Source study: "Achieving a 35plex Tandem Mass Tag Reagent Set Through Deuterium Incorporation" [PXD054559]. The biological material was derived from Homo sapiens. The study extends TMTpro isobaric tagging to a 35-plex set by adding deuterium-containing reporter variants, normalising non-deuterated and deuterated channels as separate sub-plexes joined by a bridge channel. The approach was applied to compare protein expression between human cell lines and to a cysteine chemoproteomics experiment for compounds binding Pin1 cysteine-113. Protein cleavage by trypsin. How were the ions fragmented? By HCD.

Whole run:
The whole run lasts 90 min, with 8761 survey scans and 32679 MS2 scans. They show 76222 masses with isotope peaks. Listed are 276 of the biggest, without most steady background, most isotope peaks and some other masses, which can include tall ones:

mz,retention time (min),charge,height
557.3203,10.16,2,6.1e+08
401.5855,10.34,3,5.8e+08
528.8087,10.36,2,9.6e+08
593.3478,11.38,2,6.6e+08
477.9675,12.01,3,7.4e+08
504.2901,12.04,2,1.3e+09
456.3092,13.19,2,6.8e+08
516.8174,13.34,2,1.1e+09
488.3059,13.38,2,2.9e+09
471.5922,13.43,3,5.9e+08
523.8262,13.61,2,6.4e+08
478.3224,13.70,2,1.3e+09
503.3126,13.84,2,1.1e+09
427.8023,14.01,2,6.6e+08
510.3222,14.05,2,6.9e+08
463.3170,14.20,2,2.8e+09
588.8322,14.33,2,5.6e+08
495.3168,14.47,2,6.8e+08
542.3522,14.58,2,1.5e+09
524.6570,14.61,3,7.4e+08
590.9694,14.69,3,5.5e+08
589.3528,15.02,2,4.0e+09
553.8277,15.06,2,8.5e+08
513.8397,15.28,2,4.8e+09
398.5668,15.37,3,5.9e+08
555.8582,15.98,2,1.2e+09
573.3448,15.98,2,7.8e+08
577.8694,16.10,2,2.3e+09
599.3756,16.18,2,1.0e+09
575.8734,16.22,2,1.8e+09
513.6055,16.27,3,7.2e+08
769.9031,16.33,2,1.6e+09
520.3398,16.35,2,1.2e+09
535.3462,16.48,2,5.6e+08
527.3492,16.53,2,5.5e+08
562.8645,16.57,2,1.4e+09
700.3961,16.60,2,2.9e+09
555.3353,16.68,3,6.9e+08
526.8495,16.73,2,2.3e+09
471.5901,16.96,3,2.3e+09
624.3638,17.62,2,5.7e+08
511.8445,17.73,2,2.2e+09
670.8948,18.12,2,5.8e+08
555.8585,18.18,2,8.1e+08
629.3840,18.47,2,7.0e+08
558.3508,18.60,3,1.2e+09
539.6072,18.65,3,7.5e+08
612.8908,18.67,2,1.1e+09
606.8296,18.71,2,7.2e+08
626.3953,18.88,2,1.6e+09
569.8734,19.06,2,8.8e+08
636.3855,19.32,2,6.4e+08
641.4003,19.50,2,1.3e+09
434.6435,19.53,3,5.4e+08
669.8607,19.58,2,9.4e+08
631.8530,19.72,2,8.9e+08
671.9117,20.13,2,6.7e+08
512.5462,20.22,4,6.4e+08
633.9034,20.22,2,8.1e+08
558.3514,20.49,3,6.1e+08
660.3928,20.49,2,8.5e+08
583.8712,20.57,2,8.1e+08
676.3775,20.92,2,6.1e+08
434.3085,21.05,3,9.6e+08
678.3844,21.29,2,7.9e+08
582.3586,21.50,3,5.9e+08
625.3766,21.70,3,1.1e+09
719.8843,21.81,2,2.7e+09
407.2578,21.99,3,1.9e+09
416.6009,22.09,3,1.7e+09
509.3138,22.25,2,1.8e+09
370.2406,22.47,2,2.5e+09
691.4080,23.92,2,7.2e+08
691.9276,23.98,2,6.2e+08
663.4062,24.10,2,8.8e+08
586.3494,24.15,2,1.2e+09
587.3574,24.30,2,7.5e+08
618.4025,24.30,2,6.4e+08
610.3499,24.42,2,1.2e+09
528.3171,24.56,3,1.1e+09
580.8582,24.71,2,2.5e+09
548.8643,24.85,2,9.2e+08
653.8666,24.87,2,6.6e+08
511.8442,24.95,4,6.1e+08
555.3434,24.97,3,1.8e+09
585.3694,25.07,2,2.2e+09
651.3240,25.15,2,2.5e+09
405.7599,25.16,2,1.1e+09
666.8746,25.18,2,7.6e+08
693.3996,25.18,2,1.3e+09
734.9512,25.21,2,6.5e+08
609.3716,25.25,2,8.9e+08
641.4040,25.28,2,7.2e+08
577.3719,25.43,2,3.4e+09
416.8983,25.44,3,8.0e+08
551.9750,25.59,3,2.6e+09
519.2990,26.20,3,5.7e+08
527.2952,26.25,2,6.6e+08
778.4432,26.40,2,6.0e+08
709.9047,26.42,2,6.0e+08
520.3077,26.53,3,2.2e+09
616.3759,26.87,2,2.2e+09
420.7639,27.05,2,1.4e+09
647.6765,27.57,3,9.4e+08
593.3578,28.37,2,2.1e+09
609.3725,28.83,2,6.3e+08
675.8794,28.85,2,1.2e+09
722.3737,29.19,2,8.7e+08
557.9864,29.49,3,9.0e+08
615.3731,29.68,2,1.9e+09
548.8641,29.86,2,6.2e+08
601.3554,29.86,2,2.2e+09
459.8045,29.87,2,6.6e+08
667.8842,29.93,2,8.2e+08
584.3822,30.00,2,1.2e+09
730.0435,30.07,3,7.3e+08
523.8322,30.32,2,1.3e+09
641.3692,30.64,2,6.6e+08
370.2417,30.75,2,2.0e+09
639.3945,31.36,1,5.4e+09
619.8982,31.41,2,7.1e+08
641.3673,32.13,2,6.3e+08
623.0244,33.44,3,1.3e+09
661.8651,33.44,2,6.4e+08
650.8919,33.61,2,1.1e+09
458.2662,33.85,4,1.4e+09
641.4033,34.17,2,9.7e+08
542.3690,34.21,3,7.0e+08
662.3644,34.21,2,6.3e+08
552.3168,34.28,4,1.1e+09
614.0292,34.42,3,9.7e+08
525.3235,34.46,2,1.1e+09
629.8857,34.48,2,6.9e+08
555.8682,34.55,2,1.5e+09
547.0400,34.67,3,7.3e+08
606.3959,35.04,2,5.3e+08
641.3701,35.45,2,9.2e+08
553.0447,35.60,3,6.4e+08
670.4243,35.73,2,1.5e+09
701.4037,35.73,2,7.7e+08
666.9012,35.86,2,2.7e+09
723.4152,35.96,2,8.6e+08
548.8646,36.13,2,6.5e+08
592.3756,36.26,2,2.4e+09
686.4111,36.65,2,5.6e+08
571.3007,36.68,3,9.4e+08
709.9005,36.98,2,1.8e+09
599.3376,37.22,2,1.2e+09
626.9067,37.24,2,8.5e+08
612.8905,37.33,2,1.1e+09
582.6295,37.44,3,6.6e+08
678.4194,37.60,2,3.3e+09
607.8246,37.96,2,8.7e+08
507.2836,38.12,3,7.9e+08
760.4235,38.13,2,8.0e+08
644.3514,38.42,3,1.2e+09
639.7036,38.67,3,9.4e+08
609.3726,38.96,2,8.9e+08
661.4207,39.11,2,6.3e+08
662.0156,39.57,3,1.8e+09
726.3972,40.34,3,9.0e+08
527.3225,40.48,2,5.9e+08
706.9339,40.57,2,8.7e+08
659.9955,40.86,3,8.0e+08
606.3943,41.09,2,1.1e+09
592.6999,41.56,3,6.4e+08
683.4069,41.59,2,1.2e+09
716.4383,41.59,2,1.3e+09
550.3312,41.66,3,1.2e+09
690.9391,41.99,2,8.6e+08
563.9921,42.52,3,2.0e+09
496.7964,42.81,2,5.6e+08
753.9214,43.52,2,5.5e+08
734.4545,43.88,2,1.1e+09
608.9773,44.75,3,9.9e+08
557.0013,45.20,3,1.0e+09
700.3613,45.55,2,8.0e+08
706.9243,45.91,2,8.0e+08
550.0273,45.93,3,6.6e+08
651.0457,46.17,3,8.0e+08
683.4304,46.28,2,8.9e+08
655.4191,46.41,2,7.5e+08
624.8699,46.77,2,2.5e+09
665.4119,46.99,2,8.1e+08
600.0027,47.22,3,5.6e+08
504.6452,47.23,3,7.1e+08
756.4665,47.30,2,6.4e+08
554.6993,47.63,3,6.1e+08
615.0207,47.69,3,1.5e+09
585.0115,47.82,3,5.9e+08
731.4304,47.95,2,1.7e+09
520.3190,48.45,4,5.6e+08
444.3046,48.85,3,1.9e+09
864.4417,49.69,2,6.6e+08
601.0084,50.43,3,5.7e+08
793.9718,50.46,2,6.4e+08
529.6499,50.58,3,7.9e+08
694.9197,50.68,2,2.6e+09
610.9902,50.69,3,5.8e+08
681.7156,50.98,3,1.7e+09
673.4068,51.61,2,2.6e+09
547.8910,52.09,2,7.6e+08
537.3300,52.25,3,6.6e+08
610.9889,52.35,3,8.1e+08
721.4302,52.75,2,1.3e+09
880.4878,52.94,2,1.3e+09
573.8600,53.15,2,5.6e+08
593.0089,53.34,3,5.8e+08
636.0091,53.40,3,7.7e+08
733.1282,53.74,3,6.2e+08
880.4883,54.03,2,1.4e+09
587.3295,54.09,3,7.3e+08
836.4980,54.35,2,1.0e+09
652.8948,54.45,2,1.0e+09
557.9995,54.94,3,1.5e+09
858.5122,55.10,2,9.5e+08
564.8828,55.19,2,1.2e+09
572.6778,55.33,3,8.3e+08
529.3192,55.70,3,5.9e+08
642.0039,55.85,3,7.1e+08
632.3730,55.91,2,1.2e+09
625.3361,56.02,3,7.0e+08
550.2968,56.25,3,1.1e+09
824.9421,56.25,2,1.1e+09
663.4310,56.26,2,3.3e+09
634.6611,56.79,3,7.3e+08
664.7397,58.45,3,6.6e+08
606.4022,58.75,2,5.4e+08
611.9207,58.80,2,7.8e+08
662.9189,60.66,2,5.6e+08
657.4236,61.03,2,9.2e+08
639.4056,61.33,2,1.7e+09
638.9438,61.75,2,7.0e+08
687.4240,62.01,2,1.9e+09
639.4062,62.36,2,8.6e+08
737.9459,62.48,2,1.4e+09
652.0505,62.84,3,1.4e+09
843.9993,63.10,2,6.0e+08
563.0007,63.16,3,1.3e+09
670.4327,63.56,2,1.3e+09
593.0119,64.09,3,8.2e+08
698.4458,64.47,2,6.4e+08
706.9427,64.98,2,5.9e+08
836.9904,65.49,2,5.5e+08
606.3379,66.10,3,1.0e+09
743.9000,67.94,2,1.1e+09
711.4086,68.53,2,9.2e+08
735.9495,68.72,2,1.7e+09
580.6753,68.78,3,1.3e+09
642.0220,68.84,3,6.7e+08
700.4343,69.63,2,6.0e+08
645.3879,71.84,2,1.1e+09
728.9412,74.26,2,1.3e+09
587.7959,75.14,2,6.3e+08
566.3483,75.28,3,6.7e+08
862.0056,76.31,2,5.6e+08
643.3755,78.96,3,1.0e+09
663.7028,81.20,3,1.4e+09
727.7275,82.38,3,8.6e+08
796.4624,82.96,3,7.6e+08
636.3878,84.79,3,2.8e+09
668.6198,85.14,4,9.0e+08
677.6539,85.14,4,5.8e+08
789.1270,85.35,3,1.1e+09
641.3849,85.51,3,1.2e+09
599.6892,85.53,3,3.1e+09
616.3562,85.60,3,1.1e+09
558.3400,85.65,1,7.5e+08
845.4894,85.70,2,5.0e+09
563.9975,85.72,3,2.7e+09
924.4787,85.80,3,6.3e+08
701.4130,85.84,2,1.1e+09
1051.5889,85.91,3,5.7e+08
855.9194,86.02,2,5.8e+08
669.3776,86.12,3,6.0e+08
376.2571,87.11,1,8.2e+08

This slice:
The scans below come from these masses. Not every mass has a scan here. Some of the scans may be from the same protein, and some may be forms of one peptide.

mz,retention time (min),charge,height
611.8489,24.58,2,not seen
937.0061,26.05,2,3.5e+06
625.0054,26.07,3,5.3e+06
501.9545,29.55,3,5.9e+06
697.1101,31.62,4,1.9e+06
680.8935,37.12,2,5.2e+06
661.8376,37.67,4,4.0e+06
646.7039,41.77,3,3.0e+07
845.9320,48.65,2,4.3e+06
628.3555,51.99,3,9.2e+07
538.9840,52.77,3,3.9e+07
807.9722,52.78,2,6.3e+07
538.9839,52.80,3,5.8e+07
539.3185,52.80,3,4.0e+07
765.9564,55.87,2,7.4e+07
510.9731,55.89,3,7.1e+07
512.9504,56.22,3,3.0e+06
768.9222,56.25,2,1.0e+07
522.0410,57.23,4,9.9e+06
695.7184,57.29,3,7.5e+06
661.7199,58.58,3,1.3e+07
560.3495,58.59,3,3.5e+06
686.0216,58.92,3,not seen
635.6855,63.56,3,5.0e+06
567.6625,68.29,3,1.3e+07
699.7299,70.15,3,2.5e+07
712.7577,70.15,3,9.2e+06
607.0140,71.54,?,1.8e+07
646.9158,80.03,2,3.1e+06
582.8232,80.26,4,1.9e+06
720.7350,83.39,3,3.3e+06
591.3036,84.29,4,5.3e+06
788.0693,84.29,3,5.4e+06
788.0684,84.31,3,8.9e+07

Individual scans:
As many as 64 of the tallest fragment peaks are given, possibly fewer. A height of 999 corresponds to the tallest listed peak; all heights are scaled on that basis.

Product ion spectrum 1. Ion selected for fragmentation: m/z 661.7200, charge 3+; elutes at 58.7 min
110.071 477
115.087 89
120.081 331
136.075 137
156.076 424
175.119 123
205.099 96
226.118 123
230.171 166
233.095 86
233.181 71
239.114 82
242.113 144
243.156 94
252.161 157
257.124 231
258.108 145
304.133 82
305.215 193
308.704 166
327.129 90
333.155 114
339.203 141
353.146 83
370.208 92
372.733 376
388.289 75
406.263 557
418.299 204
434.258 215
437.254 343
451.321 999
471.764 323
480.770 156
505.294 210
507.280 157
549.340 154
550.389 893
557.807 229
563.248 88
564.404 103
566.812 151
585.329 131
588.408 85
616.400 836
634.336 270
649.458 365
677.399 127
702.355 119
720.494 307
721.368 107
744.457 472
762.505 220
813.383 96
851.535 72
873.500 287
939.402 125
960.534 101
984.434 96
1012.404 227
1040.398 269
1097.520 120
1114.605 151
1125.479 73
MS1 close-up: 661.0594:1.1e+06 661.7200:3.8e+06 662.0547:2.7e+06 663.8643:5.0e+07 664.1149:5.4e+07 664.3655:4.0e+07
Proposed peptide: [+304.2071]-TPLQESATMAVVK[+304.2071] (near certain, 99%)
Annotation: 304.133 ATM internal, 305.215 tag ion, 339.203 PLQ internal, 406.263 b1, 451.321 y1, 550.389 y2, 588.408 a3, 616.400 b3, 649.458 y3, 720.494 y4, 744.457 b4, 851.535 y5, 873.500 b5, 960.534 b6, 1114.605 b8-H2O

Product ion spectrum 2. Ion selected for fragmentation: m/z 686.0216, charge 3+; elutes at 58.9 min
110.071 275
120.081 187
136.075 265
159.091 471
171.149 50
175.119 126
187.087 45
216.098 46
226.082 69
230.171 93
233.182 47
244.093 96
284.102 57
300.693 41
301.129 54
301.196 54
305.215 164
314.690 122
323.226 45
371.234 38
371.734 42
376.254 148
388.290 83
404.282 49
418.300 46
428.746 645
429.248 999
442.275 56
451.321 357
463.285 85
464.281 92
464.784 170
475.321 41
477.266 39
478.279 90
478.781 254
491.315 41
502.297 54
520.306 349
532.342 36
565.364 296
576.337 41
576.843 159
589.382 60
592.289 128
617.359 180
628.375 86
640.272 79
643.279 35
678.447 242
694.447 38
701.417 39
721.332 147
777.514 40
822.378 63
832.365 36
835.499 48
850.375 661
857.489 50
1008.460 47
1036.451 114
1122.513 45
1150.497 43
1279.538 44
Proposed peptide: [+304.2071]-GDDEEWNEVLNK[+304.2071] (near certain, 99%)
Annotation: 159.091 immonium W, 305.215 tag ion, 451.321 y1, 477.266 b2, 565.364 y2, 592.289 b3, 678.447 y3, 721.332 b4, 777.514 y4, 822.378 a5, 832.365 b5-H2O, 850.375 b5, 1008.460 a6, 1036.451 b6, 1150.497 b7, 1279.538 b8

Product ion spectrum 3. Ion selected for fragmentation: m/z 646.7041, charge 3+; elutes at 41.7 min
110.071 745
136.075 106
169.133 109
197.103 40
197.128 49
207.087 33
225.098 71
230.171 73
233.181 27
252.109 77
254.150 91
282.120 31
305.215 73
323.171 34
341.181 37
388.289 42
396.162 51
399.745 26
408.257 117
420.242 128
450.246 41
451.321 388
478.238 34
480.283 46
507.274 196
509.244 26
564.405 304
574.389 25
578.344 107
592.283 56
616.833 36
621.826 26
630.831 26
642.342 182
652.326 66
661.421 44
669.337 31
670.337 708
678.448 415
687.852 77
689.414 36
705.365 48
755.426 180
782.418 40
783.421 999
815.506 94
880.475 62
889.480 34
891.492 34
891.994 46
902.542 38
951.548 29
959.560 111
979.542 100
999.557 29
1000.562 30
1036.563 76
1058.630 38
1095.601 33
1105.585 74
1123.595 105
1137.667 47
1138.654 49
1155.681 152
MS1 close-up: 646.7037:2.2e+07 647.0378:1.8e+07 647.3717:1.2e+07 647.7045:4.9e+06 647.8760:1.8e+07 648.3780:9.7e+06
Proposed peptide: [+304.2071]-DSYLPVGSHNLK[+304.2071] (near certain, 99%)
Annotation: 110.071 immonium H, 136.075 immonium Y, 169.133 PV-CO internal, 197.103 SH-CO internal, 197.128 PV internal, 207.087 SH-H2O internal, 225.098 SH internal, 252.109 HN internal, 254.150 PVG internal, 282.120 GSH internal, 305.215 tag ion, 341.181 PVGS internal, 396.162 GSHN internal, 399.745 y4-NH3++, 408.257 y4++, 420.242 b1, 451.321 y1, 478.238 PVGSH internal, 480.283 y6++, 507.274 b2, 564.405 y2, 578.344 y8++, 592.283 PVGSHN internal, 621.826 b9-H2O++, 630.831 b9++, 642.342 a3, 652.326 b3-H2O, 661.421 y3-NH3, 670.337 b3, 678.448 y3, 687.852 b10++, 755.426 a4, 783.421 b4, 815.506 y4, 880.475 b5, 902.542 y5, 951.548 a6, 959.560 y6, 979.542 b6, 1036.563 b7, 1058.630 y7, 1095.601 a8, 1105.585 b8-H2O, 1123.595 b8, 1137.667 y8-H2O, 1138.654 y8-NH3, 1155.681 y8

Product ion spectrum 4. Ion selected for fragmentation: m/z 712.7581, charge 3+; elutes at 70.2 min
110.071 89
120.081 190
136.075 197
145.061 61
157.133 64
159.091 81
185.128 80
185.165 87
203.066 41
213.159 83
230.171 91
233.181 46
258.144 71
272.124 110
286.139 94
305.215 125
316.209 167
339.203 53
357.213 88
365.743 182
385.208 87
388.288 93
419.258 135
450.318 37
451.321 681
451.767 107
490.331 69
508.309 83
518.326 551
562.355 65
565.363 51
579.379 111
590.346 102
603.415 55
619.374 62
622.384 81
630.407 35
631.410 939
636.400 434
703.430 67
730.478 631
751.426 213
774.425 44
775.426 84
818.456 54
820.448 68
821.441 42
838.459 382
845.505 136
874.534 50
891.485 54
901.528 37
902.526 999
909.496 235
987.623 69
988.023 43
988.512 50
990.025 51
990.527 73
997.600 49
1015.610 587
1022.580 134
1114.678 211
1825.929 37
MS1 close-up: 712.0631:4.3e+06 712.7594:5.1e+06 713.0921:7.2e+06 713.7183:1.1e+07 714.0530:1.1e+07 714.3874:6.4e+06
Proposed peptide: [+304.2071]-NVIVN[+0.9840]GLVLASDGQK[+304.2071] (near certain, 99%)
Annotation: 157.133 LA-CO internal, 185.128 LA internal, 185.165 VI-CO internal, 203.066 SD internal, 213.159 VI internal, 272.124 VN[+0.9840]G internal, 286.139 N[+0.9840]GL internal, 305.215 tag ion, 385.208 IVN[+0.9840]G internal, 419.258 b1, 451.321 y1, 490.331 a2, 518.326 b2, 562.355 y2-NH3, 579.379 y2, 603.415 a3, 619.374 y3-NH3, 631.410 b3, 636.400 y3, 730.478 b4, 751.426 y4, 820.448 y5-H2O, 838.459 y5, 845.505 b5, 874.534 a6, 891.485 y6-H2O, 902.526 b6, 909.496 y6, 997.600 b7-H2O, 1015.610 b7, 1022.580 y7, 1114.678 b8

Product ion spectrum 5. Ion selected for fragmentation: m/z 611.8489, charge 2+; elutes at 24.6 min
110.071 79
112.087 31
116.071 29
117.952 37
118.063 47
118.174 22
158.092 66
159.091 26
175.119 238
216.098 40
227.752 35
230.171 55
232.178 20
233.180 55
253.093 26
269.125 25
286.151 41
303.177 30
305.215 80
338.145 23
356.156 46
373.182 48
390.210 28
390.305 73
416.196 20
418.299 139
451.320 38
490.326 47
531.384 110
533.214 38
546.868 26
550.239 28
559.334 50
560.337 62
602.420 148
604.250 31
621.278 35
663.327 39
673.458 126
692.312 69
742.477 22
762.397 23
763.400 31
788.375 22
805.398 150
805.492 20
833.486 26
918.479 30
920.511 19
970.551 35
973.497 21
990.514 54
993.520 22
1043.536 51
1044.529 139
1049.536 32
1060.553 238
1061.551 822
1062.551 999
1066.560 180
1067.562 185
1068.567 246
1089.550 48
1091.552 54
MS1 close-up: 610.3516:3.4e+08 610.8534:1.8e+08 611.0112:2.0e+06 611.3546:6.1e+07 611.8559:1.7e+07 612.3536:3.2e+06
Proposed peptide: [+304.2071]-LLAAC[+57.0215]SQR (near certain, 99%)
Annotation: 112.087 immonium R-NH3, 158.092 y1-NH3, 175.119 y1, 286.151 y2-NH3, 303.177 y2, 305.215 tag ion, 338.145 y6-NH3++, 373.182 y3-NH3, 390.210 y3, 390.305 a1, 416.196 LAAC[+57.0215] internal, 418.299 b1, 531.384 b2, 533.214 y4-NH3, 550.239 y4, 602.420 b3, 604.250 y5-NH3, 621.278 y5, 673.458 b4, 692.312 y6, 788.375 y7-NH3, 805.398 y7, 805.492 a5, 833.486 b5, 920.511 b6

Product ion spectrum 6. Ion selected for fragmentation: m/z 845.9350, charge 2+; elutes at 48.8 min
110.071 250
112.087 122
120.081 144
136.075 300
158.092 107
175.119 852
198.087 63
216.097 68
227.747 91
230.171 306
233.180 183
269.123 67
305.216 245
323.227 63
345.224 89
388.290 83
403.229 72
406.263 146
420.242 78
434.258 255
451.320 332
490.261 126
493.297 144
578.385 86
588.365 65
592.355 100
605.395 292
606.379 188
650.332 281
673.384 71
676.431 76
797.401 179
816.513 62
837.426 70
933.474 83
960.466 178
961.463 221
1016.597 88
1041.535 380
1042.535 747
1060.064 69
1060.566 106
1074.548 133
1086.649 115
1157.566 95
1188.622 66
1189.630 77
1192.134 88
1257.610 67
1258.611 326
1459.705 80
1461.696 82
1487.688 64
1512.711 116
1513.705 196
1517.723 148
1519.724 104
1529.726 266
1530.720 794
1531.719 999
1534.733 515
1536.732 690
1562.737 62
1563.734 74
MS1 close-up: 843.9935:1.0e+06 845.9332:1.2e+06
Proposed peptide: [+304.2071]-ETDFYLQSVER (near certain, 99%)
Annotation: 112.087 immonium R-NH3, 120.081 immonium F, 136.075 immonium Y, 158.092 y1-NH3, 175.119 y1, 305.216 tag ion, 403.229 y3, 406.263 a1, 434.258 b1, 490.261 y4, 650.332 b3, 797.401 b4, 837.426 p-NH3++, 960.466 b5, 1041.535 y8, 1257.610 y10

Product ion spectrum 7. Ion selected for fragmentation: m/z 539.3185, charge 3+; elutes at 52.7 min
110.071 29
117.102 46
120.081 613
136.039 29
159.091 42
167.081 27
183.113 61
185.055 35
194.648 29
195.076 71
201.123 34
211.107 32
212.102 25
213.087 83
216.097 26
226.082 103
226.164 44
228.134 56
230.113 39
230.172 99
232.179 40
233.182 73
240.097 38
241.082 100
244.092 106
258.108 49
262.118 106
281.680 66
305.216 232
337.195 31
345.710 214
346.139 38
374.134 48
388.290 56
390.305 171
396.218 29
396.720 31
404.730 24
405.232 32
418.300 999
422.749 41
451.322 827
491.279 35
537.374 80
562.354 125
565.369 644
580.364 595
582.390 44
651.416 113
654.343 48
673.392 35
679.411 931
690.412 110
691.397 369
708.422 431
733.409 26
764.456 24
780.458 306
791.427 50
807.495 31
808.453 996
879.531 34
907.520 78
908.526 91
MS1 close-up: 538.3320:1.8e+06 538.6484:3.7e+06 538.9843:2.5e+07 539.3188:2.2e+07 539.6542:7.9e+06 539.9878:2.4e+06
Proposed peptide: [+304.2071]-LFNEVQEK[+304.2071] selected as M+1 (near certain, 99%)
Annotation: 120.081 immonium F, 216.097 NE-CO internal, 226.082 NE-H2O internal, 226.164 y1++, 228.134 VQ internal, 230.113 QE-CO internal, 240.097 QE-H2O internal, 244.092 NE internal, 258.108 QE internal, 262.118 FN internal, 281.680 y2-H2O++, 305.216 tag ion, 345.710 y3-H2O++, 390.305 a1, 418.300 b1, 451.322 y1, 537.374 a2, 562.354 y2-H2O, 565.369 b2, 580.364 y2, 651.416 a3, 679.411 b3, 690.412 y3-H2O, 691.397 y3-NH3, 708.422 y3, 780.458 a4, 791.427 b4-NH3, 807.495 y4, 808.453 b4, 879.531 a5, 907.520 b5, 908.526 b5 13C

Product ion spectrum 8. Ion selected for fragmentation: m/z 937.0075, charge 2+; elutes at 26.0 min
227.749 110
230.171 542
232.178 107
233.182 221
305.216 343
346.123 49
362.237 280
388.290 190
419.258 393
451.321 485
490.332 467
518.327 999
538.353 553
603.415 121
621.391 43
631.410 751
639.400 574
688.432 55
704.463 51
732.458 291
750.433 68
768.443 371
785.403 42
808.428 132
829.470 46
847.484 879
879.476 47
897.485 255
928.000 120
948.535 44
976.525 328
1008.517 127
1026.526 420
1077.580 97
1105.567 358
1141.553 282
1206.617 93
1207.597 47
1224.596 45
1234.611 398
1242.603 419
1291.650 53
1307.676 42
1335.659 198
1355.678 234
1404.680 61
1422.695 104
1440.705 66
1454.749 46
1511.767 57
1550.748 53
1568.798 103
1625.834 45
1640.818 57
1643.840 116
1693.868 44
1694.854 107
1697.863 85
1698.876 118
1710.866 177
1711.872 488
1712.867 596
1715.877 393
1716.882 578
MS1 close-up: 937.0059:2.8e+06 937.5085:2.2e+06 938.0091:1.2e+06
Proposed peptide: [+304.2071]-GGVITDEEETSK[+304.2071] (near certain, 99%)
Annotation: 305.216 tag ion, 346.123 TDE internal, 362.237 b1, 419.258 b2, 451.321 y1, 490.332 a3, 518.327 b3, 538.353 y2, 603.415 a4, 621.391 y3-H2O, 631.410 b4, 639.400 y3, 704.463 a5, 732.458 b5, 750.433 y4-H2O, 768.443 y4, 829.470 b6-H2O, 847.484 b6, 879.476 y5-H2O, 897.485 y5, 928.000 p-H2O++, 948.535 a7, 976.525 b7, 1008.517 y6-H2O, 1026.526 y6, 1077.580 a8, 1105.567 b8, 1141.553 y7, 1206.617 a9, 1224.596 y8-H2O, 1234.611 b9, 1242.603 y8, 1335.659 b10, 1355.678 y9, 1404.680 b11-H2O, 1422.695 b11, 1454.749 y10, 1511.767 y11

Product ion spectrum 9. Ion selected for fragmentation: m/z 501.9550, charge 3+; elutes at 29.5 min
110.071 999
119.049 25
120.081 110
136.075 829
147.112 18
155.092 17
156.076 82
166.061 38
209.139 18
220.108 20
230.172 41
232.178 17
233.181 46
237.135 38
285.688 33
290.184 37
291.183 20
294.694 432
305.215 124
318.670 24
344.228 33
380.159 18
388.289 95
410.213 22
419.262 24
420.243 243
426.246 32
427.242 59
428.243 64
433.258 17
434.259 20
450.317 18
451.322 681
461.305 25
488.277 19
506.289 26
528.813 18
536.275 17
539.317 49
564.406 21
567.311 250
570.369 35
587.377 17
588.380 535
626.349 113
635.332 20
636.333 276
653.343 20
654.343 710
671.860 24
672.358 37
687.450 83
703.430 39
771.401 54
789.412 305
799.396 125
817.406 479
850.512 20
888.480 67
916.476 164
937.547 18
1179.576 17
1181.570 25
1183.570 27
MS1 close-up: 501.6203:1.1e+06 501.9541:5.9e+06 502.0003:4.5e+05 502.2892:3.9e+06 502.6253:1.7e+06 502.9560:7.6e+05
Proposed peptide: [+304.2071]-DFSYVHK[+304.2071] (near certain, 99%)
Annotation: 110.071 immonium H, 120.081 immonium F, 136.075 immonium Y, 209.139 VH-CO internal, 237.135 VH internal, 294.694 y2++, 305.215 tag ion, 344.228 y3++, 420.243 b1, 451.322 y1, 539.317 a2, 567.311 b2, 570.369 y2-H2O, 588.380 y2, 626.349 a3, 636.333 b3-H2O, 654.343 b3, 687.450 y3, 789.412 a4, 799.396 b4-H2O, 817.406 b4, 850.512 y4, 888.480 a5, 916.476 b5, 937.547 y5

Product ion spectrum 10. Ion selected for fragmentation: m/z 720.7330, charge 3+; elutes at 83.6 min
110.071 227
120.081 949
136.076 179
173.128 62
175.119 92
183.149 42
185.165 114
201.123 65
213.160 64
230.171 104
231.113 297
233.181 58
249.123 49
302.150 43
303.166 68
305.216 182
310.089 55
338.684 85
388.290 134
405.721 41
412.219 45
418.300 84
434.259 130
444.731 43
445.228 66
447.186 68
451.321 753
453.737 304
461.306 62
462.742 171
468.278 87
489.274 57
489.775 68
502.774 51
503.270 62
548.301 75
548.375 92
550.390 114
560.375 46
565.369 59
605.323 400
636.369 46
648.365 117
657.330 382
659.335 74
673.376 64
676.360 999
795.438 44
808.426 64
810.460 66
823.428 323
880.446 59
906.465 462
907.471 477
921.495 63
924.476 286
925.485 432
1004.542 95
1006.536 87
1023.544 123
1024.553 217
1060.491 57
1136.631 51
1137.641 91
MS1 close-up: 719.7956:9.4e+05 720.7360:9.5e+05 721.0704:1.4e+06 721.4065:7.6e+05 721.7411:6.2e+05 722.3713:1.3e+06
Proposed peptide: [+304.2071]-ENGAFTVLVDN[-17.0265]YVK[+304.2071] (likely, 70%)
Annotation: 120.081 immonium F, 136.076 immonium Y, 173.128 TV-CO internal, 185.165 VL-CO internal, 201.123 TV internal, 213.160 VL internal, 231.113 FT-H2O internal, 249.123 FT internal, 305.216 tag ion, 434.259 b1, 451.321 y1, 548.301 b2, 550.390 y2, 605.323 b3, 648.365 a4, 659.335 b4-NH3, 676.360 b4, 795.438 a5, 823.428 b5, 906.465 b6-H2O, 907.471 b6-H2O 13C, 924.476 b6, 1023.544 b7, 1136.631 b8, 1137.641 y7

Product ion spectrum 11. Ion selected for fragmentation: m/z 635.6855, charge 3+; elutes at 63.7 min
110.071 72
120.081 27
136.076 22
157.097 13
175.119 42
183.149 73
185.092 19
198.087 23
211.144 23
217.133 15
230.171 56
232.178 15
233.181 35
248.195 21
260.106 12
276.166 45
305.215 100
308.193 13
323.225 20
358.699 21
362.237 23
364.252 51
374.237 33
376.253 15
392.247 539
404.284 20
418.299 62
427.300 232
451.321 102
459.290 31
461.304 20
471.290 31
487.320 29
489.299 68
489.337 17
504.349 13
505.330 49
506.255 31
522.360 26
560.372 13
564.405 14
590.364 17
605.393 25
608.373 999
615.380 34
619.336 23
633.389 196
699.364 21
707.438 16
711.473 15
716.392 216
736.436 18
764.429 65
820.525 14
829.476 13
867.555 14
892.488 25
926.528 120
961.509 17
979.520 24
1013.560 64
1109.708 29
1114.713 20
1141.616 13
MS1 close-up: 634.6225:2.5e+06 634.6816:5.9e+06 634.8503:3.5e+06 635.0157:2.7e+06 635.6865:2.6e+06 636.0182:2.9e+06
Proposed peptide: [+304.2071]-LSQMQSPIPLTETR (near certain, 99%)
Annotation: 175.119 y1, 276.166 y2, 305.215 tag ion, 358.699 y6++, 418.299 b1, 487.320 b2-H2O, 505.330 b2, 506.255 y4, 605.393 a3, 615.380 b3-H2O, 619.336 y5, 633.389 b3, 699.364 y6-NH3, 716.392 y6, 736.436 a4, 764.429 b4, 829.476 y7, 892.488 b5, 926.528 y8, 961.509 b6-H2O, 979.520 b6, 1013.560 y9, 1141.616 y10

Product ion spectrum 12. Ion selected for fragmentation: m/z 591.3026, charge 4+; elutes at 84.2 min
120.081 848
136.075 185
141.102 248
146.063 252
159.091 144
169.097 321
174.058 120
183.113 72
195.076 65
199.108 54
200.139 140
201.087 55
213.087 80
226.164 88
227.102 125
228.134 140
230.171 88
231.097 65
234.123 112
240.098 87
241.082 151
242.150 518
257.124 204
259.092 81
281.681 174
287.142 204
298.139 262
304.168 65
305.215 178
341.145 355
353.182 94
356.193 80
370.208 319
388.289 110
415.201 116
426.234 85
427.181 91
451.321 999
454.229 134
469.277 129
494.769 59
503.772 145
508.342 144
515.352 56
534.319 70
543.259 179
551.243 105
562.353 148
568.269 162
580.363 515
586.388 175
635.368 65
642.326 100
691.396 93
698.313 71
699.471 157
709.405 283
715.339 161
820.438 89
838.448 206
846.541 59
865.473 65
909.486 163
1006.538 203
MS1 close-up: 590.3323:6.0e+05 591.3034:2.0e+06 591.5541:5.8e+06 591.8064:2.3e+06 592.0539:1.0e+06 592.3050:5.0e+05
Proposed peptide: [+42.0106]-MLQQVPENINFPAEEEK[+304.2071] (near certain, 99%)
Annotation: 120.081 immonium F, 141.102 PA-CO internal, 146.063 a1, 169.097 PA internal, 174.058 b1, 199.108 PE-CO internal, 200.139 QV-CO internal, 201.087 AE internal, 226.164 y1++, 227.102 PE internal, 228.134 QV internal, 231.097 EE-CO internal, 241.082 EE-H2O internal, 242.150 LQ internal, 257.124 QQ internal, 259.092 EE internal, 281.681 y2-H2O++, 287.142 b2, 298.139 PAE internal, 305.215 tag ion, 341.145 PEN internal, 356.193 QQV internal, 370.208 LQQ internal, 415.201 b3, 427.181 PAEE internal, 451.321 y1, 454.229 QVPE internal, 469.277 LQQV internal, 494.769 y6-H2O++, 503.772 y6++, 543.259 b4, 562.353 y2-H2O, 568.269 PENIN internal, 580.363 y2, 642.326 b5, 691.396 y3-H2O, 709.405 y3, 715.339 PENINF internal, 820.438 y4-H2O, 838.448 y4, 909.486 y5, 1006.538 y6

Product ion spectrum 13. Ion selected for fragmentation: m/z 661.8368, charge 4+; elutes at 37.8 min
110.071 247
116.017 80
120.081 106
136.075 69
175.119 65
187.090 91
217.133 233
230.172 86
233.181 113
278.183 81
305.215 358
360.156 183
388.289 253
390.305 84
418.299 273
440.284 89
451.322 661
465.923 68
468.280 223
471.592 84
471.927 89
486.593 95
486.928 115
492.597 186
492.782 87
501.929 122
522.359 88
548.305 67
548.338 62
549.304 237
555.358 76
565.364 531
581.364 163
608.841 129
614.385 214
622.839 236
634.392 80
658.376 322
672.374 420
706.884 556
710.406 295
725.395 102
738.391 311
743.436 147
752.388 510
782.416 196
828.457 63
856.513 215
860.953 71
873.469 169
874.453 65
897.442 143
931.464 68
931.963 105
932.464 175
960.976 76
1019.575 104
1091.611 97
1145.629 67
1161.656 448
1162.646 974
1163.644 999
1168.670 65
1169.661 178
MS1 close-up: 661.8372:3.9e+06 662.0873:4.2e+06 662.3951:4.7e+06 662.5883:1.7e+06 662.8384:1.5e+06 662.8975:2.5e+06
Proposed peptide: [+304.2071]-IHTGDRPYVC[+57.0215]PFDGC[+57.0215]NK[+304.2071] (near certain, 99%)
Annotation: 110.071 immonium H, 120.081 immonium F, 136.075 immonium Y, 278.183 b2++, 305.215 tag ion, 360.156 PFD internal, 390.305 a1, 418.299 b1, 451.322 y1, 492.782 b6++, 501.929 b10+++, 548.338 y2-NH3, 555.358 b2, 565.364 y2, 622.839 b8++, 672.374 b9++, 725.395 y3, 752.388 b10++, 782.416 y4, 828.457 b5, 874.453 b12++, 897.442 y5, 931.963 b13++, 932.464 b13++ 13C

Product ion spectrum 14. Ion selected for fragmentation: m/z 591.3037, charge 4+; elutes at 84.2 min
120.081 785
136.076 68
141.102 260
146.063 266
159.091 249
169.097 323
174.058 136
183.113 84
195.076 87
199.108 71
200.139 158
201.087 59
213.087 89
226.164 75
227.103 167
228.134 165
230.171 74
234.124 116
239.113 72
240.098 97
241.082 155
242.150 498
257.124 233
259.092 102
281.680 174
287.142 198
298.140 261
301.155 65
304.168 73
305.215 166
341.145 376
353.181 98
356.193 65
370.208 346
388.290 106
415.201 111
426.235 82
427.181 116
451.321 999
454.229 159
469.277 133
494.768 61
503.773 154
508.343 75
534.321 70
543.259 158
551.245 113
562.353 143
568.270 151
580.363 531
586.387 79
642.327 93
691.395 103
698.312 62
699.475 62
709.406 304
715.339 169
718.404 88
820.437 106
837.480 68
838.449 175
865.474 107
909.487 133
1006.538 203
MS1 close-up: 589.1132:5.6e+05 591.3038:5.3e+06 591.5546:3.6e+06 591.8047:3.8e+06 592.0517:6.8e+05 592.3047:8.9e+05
Same precursor as scan 12 and at about the same time. The peaks in common include that scan's y1, y1++, y2, y3, y4, y5, y6 and y6++.
Proposed peptide: [+42.0106]-MLQQVPENINFPAEEEK[+304.2071] (near certain, 99%)
Annotation: 120.081 immonium F, 141.102 PA-CO internal, 146.063 a1, 169.097 PA internal, 174.058 b1, 199.108 PE-CO internal, 200.139 QV-CO internal, 201.087 AE internal, 226.164 y1++, 227.103 PE internal, 228.134 QV internal, 241.082 EE-H2O internal, 242.150 LQ internal, 257.124 QQ internal, 259.092 EE internal, 281.680 y2-H2O++, 287.142 b2, 298.140 PAE internal, 305.215 tag ion, 341.145 PEN internal, 356.193 QQV internal, 370.208 LQQ internal, 415.201 b3, 427.181 PAEE internal, 451.321 y1, 454.229 QVPE internal, 469.277 LQQV internal, 494.768 y6-H2O++, 503.773 y6++, 543.259 b4, 562.353 y2-H2O, 568.270 PENIN internal, 580.363 y2, 642.327 b5, 691.395 y3-H2O, 709.406 y3, 715.339 PENINF internal, 820.437 y4-H2O, 838.449 y4, 909.487 y5, 1006.538 y6

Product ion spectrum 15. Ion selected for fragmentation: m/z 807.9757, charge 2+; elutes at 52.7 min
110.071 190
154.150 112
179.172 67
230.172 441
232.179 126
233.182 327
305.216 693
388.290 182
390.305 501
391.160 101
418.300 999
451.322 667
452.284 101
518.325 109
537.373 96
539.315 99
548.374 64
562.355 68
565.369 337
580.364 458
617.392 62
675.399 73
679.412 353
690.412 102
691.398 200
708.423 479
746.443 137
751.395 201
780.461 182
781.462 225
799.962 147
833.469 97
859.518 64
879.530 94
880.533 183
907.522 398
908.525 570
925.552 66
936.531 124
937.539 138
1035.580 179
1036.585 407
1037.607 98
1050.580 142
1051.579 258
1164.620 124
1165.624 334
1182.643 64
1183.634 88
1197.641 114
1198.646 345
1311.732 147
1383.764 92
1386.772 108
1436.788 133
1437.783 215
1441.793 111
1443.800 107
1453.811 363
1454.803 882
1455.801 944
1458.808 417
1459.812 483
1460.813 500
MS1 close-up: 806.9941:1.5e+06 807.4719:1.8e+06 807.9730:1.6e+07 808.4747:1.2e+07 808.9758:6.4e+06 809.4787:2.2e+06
Proposed peptide: [+304.2071]-LFNEVQEK[+304.2071] (near certain, 99%)
Annotation: 305.216 tag ion, 390.305 a1, 391.160 FNE internal, 418.300 b1, 451.322 y1, 537.373 a2, 562.355 y2-H2O, 565.369 b2, 580.364 y2, 679.412 b3, 690.412 y3-H2O, 691.398 y3-NH3, 708.423 y3, 879.530 a5, 907.522 b5, 936.531 y5, 937.539 y5 13C, 1035.580 b6, 1050.580 y6, 1164.620 b7, 1197.641 y7

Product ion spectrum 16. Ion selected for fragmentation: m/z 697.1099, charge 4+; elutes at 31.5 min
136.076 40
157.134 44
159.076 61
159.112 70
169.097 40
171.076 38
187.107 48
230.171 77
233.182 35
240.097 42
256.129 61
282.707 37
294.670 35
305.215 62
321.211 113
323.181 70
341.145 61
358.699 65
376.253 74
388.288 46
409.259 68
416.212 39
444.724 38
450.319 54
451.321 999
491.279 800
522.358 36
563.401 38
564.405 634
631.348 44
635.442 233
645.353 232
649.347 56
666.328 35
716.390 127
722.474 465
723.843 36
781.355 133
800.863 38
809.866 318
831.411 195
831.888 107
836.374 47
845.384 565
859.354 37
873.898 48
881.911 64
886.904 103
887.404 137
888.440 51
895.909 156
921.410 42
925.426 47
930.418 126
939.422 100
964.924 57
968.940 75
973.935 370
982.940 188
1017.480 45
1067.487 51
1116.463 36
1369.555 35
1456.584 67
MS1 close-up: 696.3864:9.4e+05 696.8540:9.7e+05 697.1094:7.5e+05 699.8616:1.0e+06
Proposed peptide: [+304.2071]-ADPGADGEASRDDGATSSVSALK[+304.2071] (near certain, 99%)
Annotation: 159.076 AS internal, 159.112 SV-CO internal, 169.097 SV-H2O internal, 187.107 SV internal, 282.707 y2++, 305.215 tag ion, 341.145 DPGA internal, 376.253 b1, 451.321 y1, 491.279 b2, 564.405 y2, 635.442 y3, 645.353 b4, 666.328 b11++, 716.390 b5, 722.474 y4, 723.843 b12++, 781.355 b13++, 800.863 b14-H2O++, 809.866 b14++, 831.411 b6, 836.374 b15-H2O++, 845.384 b15++, 886.904 b16-H2O++, 887.404 b16-NH3++, 888.440 b7, 895.909 b16++, 930.418 b17-H2O++, 939.422 b17++, 973.935 b18-H2O++, 982.940 b18++, 1017.480 b8, 1067.487 b20-NH3++

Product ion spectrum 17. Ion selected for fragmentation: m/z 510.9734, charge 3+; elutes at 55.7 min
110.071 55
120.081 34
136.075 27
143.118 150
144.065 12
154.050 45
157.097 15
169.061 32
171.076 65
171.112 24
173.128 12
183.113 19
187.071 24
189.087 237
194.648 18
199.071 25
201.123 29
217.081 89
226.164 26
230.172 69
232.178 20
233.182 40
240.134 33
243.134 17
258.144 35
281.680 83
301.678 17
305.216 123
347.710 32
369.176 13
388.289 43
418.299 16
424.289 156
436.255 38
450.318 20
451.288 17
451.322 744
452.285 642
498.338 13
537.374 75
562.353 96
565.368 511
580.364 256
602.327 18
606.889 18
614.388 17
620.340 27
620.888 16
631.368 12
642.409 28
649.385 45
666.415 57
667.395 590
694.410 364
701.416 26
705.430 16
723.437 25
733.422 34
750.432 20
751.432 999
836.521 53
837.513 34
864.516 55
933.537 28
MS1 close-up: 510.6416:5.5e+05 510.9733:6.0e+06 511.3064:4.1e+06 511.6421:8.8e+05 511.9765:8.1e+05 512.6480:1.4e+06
Proposed peptide: [+304.2071]-FIEGISEK[+304.2071] (near certain, 99%)
Annotation: 120.081 immonium F, 143.118 GI-CO internal, 169.061 EG-H2O internal, 171.112 GI internal, 173.128 IS-CO internal, 183.113 IS-H2O internal, 187.071 EG internal, 189.087 SE-CO internal, 199.071 SE-H2O internal, 201.123 IS internal, 217.081 SE internal, 226.164 y1++, 240.134 GIS-H2O internal, 243.134 IE internal, 258.144 GIS internal, 281.680 y2-H2O++, 305.216 tag ion, 424.289 a1, 451.322 y1, 452.285 b1, 537.374 a2, 562.353 y2-H2O, 565.368 b2, 580.364 y2, 649.385 y3-H2O, 666.415 a3, 667.395 y3, 694.410 b3, 723.437 a4, 733.422 b4-H2O, 751.432 b4, 836.521 a5, 864.516 b5, 933.537 b6-H2O

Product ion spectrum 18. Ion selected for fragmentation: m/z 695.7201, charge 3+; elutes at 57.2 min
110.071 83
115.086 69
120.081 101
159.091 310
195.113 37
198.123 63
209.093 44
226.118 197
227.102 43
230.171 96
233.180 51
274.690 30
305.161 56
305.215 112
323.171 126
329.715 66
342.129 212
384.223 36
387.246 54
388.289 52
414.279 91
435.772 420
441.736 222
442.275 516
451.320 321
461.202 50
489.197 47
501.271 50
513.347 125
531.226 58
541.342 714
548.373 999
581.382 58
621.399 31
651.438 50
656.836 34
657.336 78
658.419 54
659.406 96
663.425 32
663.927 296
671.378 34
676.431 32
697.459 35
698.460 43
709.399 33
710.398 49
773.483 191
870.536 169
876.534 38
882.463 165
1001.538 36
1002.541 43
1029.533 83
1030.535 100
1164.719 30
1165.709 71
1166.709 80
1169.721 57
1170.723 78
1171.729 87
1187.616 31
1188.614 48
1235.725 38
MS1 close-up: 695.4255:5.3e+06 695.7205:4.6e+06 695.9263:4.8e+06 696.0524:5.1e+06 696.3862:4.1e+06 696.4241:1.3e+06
Proposed peptide: [+304.2071]-HVPEDFWPPQPK[+304.2071] (near certain, 99%)
Annotation: 110.071 immonium H, 120.081 immonium F, 159.091 immonium W, 195.113 PP internal, 198.123 PQ-CO internal, 209.093 PE-H2O internal, 226.118 PQ internal, 227.102 PE internal, 274.690 y2++, 305.215 tag ion, 323.171 PPQ internal, 342.129 PED internal, 384.223 b4++, 387.246 y4++, 414.279 a1, 435.772 y5++, 441.736 b5++, 442.275 b1, 451.320 y1, 489.197 PEDF internal, 513.347 a2, 541.342 b2, 548.373 y2, 656.836 b8++, 658.419 y3-H2O, 659.406 y3-NH3, 676.431 y3, 773.483 y4, 870.536 y5, 882.463 b5, 1001.538 a6, 1002.541 a6 13C, 1029.533 b6, 1030.535 b6 13C

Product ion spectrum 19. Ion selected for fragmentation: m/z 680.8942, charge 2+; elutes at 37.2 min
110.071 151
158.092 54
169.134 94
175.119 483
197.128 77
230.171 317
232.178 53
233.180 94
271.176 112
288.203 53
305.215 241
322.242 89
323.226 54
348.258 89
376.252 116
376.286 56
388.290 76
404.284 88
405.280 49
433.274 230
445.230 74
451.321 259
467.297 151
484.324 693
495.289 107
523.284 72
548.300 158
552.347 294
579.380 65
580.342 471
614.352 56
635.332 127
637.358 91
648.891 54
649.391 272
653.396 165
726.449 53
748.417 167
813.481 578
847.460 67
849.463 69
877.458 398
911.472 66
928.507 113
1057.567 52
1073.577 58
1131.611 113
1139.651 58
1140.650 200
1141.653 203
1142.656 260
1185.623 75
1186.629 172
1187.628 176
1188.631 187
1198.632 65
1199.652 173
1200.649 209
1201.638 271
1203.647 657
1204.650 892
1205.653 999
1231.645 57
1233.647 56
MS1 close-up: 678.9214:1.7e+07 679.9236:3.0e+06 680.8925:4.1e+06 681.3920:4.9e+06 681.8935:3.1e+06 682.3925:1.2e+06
Proposed peptide: [+304.2071]-QDSLEPVLR (near certain, 99%)
Annotation: 158.092 y1-NH3, 175.119 y1, 271.176 y2-NH3, 288.203 y2, 305.215 tag ion, 405.280 a1, 433.274 b1, 467.297 y4-NH3, 484.324 y4, 548.300 b2, 635.332 b3, 726.449 y6, 748.417 b4, 813.481 y7, 849.463 a5, 877.458 b5, 928.507 y8, 1073.577 b7

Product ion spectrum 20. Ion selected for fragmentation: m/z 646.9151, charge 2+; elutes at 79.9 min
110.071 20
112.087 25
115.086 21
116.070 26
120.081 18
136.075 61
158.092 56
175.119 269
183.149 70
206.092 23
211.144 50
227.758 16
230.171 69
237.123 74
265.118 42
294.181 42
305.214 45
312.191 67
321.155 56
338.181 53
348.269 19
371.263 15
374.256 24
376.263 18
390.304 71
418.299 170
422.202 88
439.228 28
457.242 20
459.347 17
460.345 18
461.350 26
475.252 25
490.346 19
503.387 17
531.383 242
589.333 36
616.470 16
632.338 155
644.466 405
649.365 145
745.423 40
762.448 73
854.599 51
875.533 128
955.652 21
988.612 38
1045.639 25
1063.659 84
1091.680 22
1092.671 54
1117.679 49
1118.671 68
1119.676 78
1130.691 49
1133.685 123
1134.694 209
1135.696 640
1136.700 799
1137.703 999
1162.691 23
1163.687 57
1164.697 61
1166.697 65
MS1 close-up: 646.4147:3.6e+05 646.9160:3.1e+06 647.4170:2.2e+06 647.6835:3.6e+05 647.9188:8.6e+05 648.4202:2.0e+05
Proposed peptide: [+304.2071]-LLLPITYR (near certain, 99%)
Annotation: 112.087 immonium R-NH3, 136.075 immonium Y, 158.092 y1-NH3, 175.119 y1, 294.181 PIT-H2O internal, 305.214 tag ion, 312.191 PIT internal, 321.155 y2-NH3, 338.181 y2, 390.304 a1, 418.299 b1, 422.202 y3-NH3, 439.228 y3, 475.252 PITY internal, 503.387 a2, 531.383 b2, 616.470 a3, 632.338 y5-NH3, 644.466 b3, 649.365 y5, 745.423 y6-NH3, 762.448 y6, 854.599 b5, 875.533 y7, 955.652 b6

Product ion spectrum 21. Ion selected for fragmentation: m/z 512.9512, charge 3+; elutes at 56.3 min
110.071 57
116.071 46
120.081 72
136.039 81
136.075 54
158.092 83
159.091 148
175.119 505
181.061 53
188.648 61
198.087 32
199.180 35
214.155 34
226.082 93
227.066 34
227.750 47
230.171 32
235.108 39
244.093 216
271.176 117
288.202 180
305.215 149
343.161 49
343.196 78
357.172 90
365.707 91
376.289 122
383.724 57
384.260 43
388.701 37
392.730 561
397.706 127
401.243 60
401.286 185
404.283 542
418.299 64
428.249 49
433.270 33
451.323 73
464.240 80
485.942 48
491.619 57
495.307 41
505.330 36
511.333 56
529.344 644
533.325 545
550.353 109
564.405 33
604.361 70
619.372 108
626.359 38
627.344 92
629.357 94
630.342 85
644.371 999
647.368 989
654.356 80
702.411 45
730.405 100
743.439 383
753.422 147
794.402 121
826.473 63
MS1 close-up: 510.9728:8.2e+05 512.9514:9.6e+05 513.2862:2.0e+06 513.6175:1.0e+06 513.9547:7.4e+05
Proposed peptide: [+304.2071]-VENM[+15.9949]VDQLLR (near certain, 99%)
Annotation: 158.092 y1-NH3, 175.119 y1, 226.082 EN-H2O internal, 244.093 EN internal, 271.176 y2-NH3, 288.202 y2, 305.215 tag ion, 343.161 VDQ internal, 376.289 a1, 384.260 y3-NH3, 401.286 y3, 404.283 b1, 491.619 p-CH4SO+++, 505.330 a2, 511.333 y4-H2O, 529.344 y4, 533.325 b2, 619.372 a3, 626.359 y5-H2O, 627.344 y5-NH3, 629.357 b3-H2O, 630.342 b3-NH3, 644.371 y5, 647.368 b3, 730.405 b4-CH4SO, 743.439 y6, 794.402 b4, 826.473 y7-CH4SO

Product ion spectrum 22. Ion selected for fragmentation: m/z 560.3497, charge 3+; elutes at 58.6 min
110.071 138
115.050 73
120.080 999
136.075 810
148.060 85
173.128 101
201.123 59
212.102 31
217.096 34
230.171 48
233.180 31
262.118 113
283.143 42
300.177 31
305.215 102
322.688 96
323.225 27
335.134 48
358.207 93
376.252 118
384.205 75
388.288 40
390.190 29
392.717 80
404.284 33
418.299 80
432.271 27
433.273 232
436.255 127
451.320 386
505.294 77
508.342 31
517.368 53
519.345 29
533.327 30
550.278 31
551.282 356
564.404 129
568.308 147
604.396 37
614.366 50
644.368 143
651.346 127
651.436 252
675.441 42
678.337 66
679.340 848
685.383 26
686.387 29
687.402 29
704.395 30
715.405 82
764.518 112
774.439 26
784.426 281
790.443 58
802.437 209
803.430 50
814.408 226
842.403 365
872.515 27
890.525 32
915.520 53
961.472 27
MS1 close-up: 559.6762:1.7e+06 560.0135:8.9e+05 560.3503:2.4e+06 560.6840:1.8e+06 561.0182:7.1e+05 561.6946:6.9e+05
Proposed peptide: [+304.2071]-AGPNASIISLK[+304.2071] (near certain, 99%)
Annotation: 305.215 tag ion, 376.252 b1, 433.273 b2, 451.320 y1, 564.404 y2, 644.368 b4, 651.436 y3, 715.405 b5, 764.518 y4, 774.439 a6, 784.426 b6-H2O, 802.437 b6, 915.520 b7

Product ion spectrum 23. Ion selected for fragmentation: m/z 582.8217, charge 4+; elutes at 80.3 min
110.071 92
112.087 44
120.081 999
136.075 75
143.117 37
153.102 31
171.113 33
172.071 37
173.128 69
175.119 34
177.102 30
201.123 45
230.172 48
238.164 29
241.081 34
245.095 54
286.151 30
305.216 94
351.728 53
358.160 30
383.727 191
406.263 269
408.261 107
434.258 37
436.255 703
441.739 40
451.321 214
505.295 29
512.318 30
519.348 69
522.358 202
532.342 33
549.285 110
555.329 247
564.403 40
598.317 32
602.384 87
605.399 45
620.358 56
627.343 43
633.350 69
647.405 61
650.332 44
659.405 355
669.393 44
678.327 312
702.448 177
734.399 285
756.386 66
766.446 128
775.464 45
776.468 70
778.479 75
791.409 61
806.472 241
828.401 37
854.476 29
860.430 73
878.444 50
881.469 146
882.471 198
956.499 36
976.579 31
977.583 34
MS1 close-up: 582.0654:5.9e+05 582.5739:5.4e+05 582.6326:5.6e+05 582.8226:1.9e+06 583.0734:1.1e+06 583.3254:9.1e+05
Proposed peptide: [+304.2071]-TPVGFIGLGNMGNPM[+15.9949]AK[+304.2071] (near certain, 99%)
Annotation: 120.081 immonium F, 305.216 tag ion, 351.728 y4-CH4SO++, 383.727 y4++, 406.263 b1, 451.321 y1, 522.358 y2, 602.384 b3, 605.399 y3-CH4SO, 659.405 b4, 669.393 y3, 702.448 y4-CH4SO, 766.446 y4, 778.479 a5, 806.472 b5, 976.579 b7, 977.583 b7 13C

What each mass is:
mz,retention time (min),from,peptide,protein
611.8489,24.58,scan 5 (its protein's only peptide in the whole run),[+304.2071]-LLAAC[+57.0215]SQR,RTKN (rests on one peptide)
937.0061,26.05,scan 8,[+304.2071]-GGVITDEEETSK[+304.2071],POLE
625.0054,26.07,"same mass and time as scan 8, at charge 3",[+304.2071]-GGVITDEEETSK[+304.2071],POLE
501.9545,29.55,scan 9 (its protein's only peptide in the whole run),[+304.2071]-DFSYVHK[+304.2071],MED13L (rests on one peptide)
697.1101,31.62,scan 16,[+304.2071]-ADPGADGEASRDDGATSSVSALK[+304.2071],POLE
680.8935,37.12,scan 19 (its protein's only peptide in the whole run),[+304.2071]-QDSLEPVLR,TSC22D3 (rests on one peptide)
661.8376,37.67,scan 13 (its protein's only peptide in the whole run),[+304.2071]-IHTGDRPYVC[+57.0215]PFDGC[+57.0215]NK[+304.2071],YY1 (rests on one peptide)
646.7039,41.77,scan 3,[+304.2071]-DSYLPVGSHNLK[+304.2071],POLE
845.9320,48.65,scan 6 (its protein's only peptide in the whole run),[+304.2071]-ETDFYLQSVER,ABT1 (rests on one peptide)
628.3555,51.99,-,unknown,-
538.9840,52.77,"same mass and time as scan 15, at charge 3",[+304.2071]-LFNEVQEK[+304.2071],NAT10
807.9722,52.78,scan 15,[+304.2071]-LFNEVQEK[+304.2071],NAT10
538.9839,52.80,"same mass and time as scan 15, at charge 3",[+304.2071]-LFNEVQEK[+304.2071],NAT10
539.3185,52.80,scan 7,[+304.2071]-LFNEVQEK[+304.2071] selected as M+1,NAT10
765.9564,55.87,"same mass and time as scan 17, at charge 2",[+304.2071]-FIEGISEK[+304.2071],NAT10
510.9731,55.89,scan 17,[+304.2071]-FIEGISEK[+304.2071],NAT10
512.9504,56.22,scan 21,[+304.2071]-VENM[+15.9949]VDQLLR,IARS1
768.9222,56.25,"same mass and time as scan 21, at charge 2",[+304.2071]-VENM[+15.9949]VDQLLR,IARS1
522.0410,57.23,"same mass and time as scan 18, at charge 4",[+304.2071]-HVPEDFWPPQPK[+304.2071],FLII
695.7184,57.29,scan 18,[+304.2071]-HVPEDFWPPQPK[+304.2071],FLII
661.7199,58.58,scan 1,[+304.2071]-TPLQESATMAVVK[+304.2071],RECQL5
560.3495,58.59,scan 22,[+304.2071]-AGPNASIISLK[+304.2071],NAT10
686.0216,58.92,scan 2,[+304.2071]-GDDEEWNEVLNK[+304.2071],NAT10
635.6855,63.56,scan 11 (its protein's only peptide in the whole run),[+304.2071]-LSQMQSPIPLTETR,CTU2 (rests on one peptide)
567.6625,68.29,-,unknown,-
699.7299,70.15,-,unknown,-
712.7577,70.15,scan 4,[+304.2071]-NVIVN[+0.9840]GLVLASDGQK[+304.2071],IARS1
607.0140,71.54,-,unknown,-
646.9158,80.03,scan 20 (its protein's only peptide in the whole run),[+304.2071]-LLLPITYR,CCDC106 (rests on one peptide)
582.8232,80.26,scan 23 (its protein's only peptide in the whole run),[+304.2071]-TPVGFIGLGNMGNPM[+15.9949]AK[+304.2071],HIBADH (rests on one peptide)
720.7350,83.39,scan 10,[+304.2071]-ENGAFTVLVDN[-17.0265]YVK[+304.2071] (uncertain),"IARS1, if the peptide is right"
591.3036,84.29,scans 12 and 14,[+42.0106]-MLQQVPENINFPAEEEK[+304.2071],IARS1
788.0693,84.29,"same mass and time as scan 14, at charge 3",[+42.0106]-MLQQVPENINFPAEEEK[+304.2071],IARS1
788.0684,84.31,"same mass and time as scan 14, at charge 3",[+42.0106]-MLQQVPENINFPAEEEK[+304.2071],IARS1

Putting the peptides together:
- Scans 2, 7, 15, 17 and 22: 4 peptides of RNA cytidine acetyltransferase (NAT10, Q9H0A0). These scans cover residues 267-274, 905-912 and 967-989 of its 1025 residues.
- Scans 3, 8 and 16: 3 peptides of DNA polymerase epsilon catalytic subunit A (POLE, Q07864). These scans cover residues 11-33, 198-209 and 414-425 of its 2286 residues.
- Scans 4, 12, 14 and 21: 3 peptides of Isoleucine--tRNA ligase, cytoplasmic (IARS1, P41252). These scans cover residues 1-17, 419-428 and 586-600 of its 1262 residues. Scan 10 may belong here too.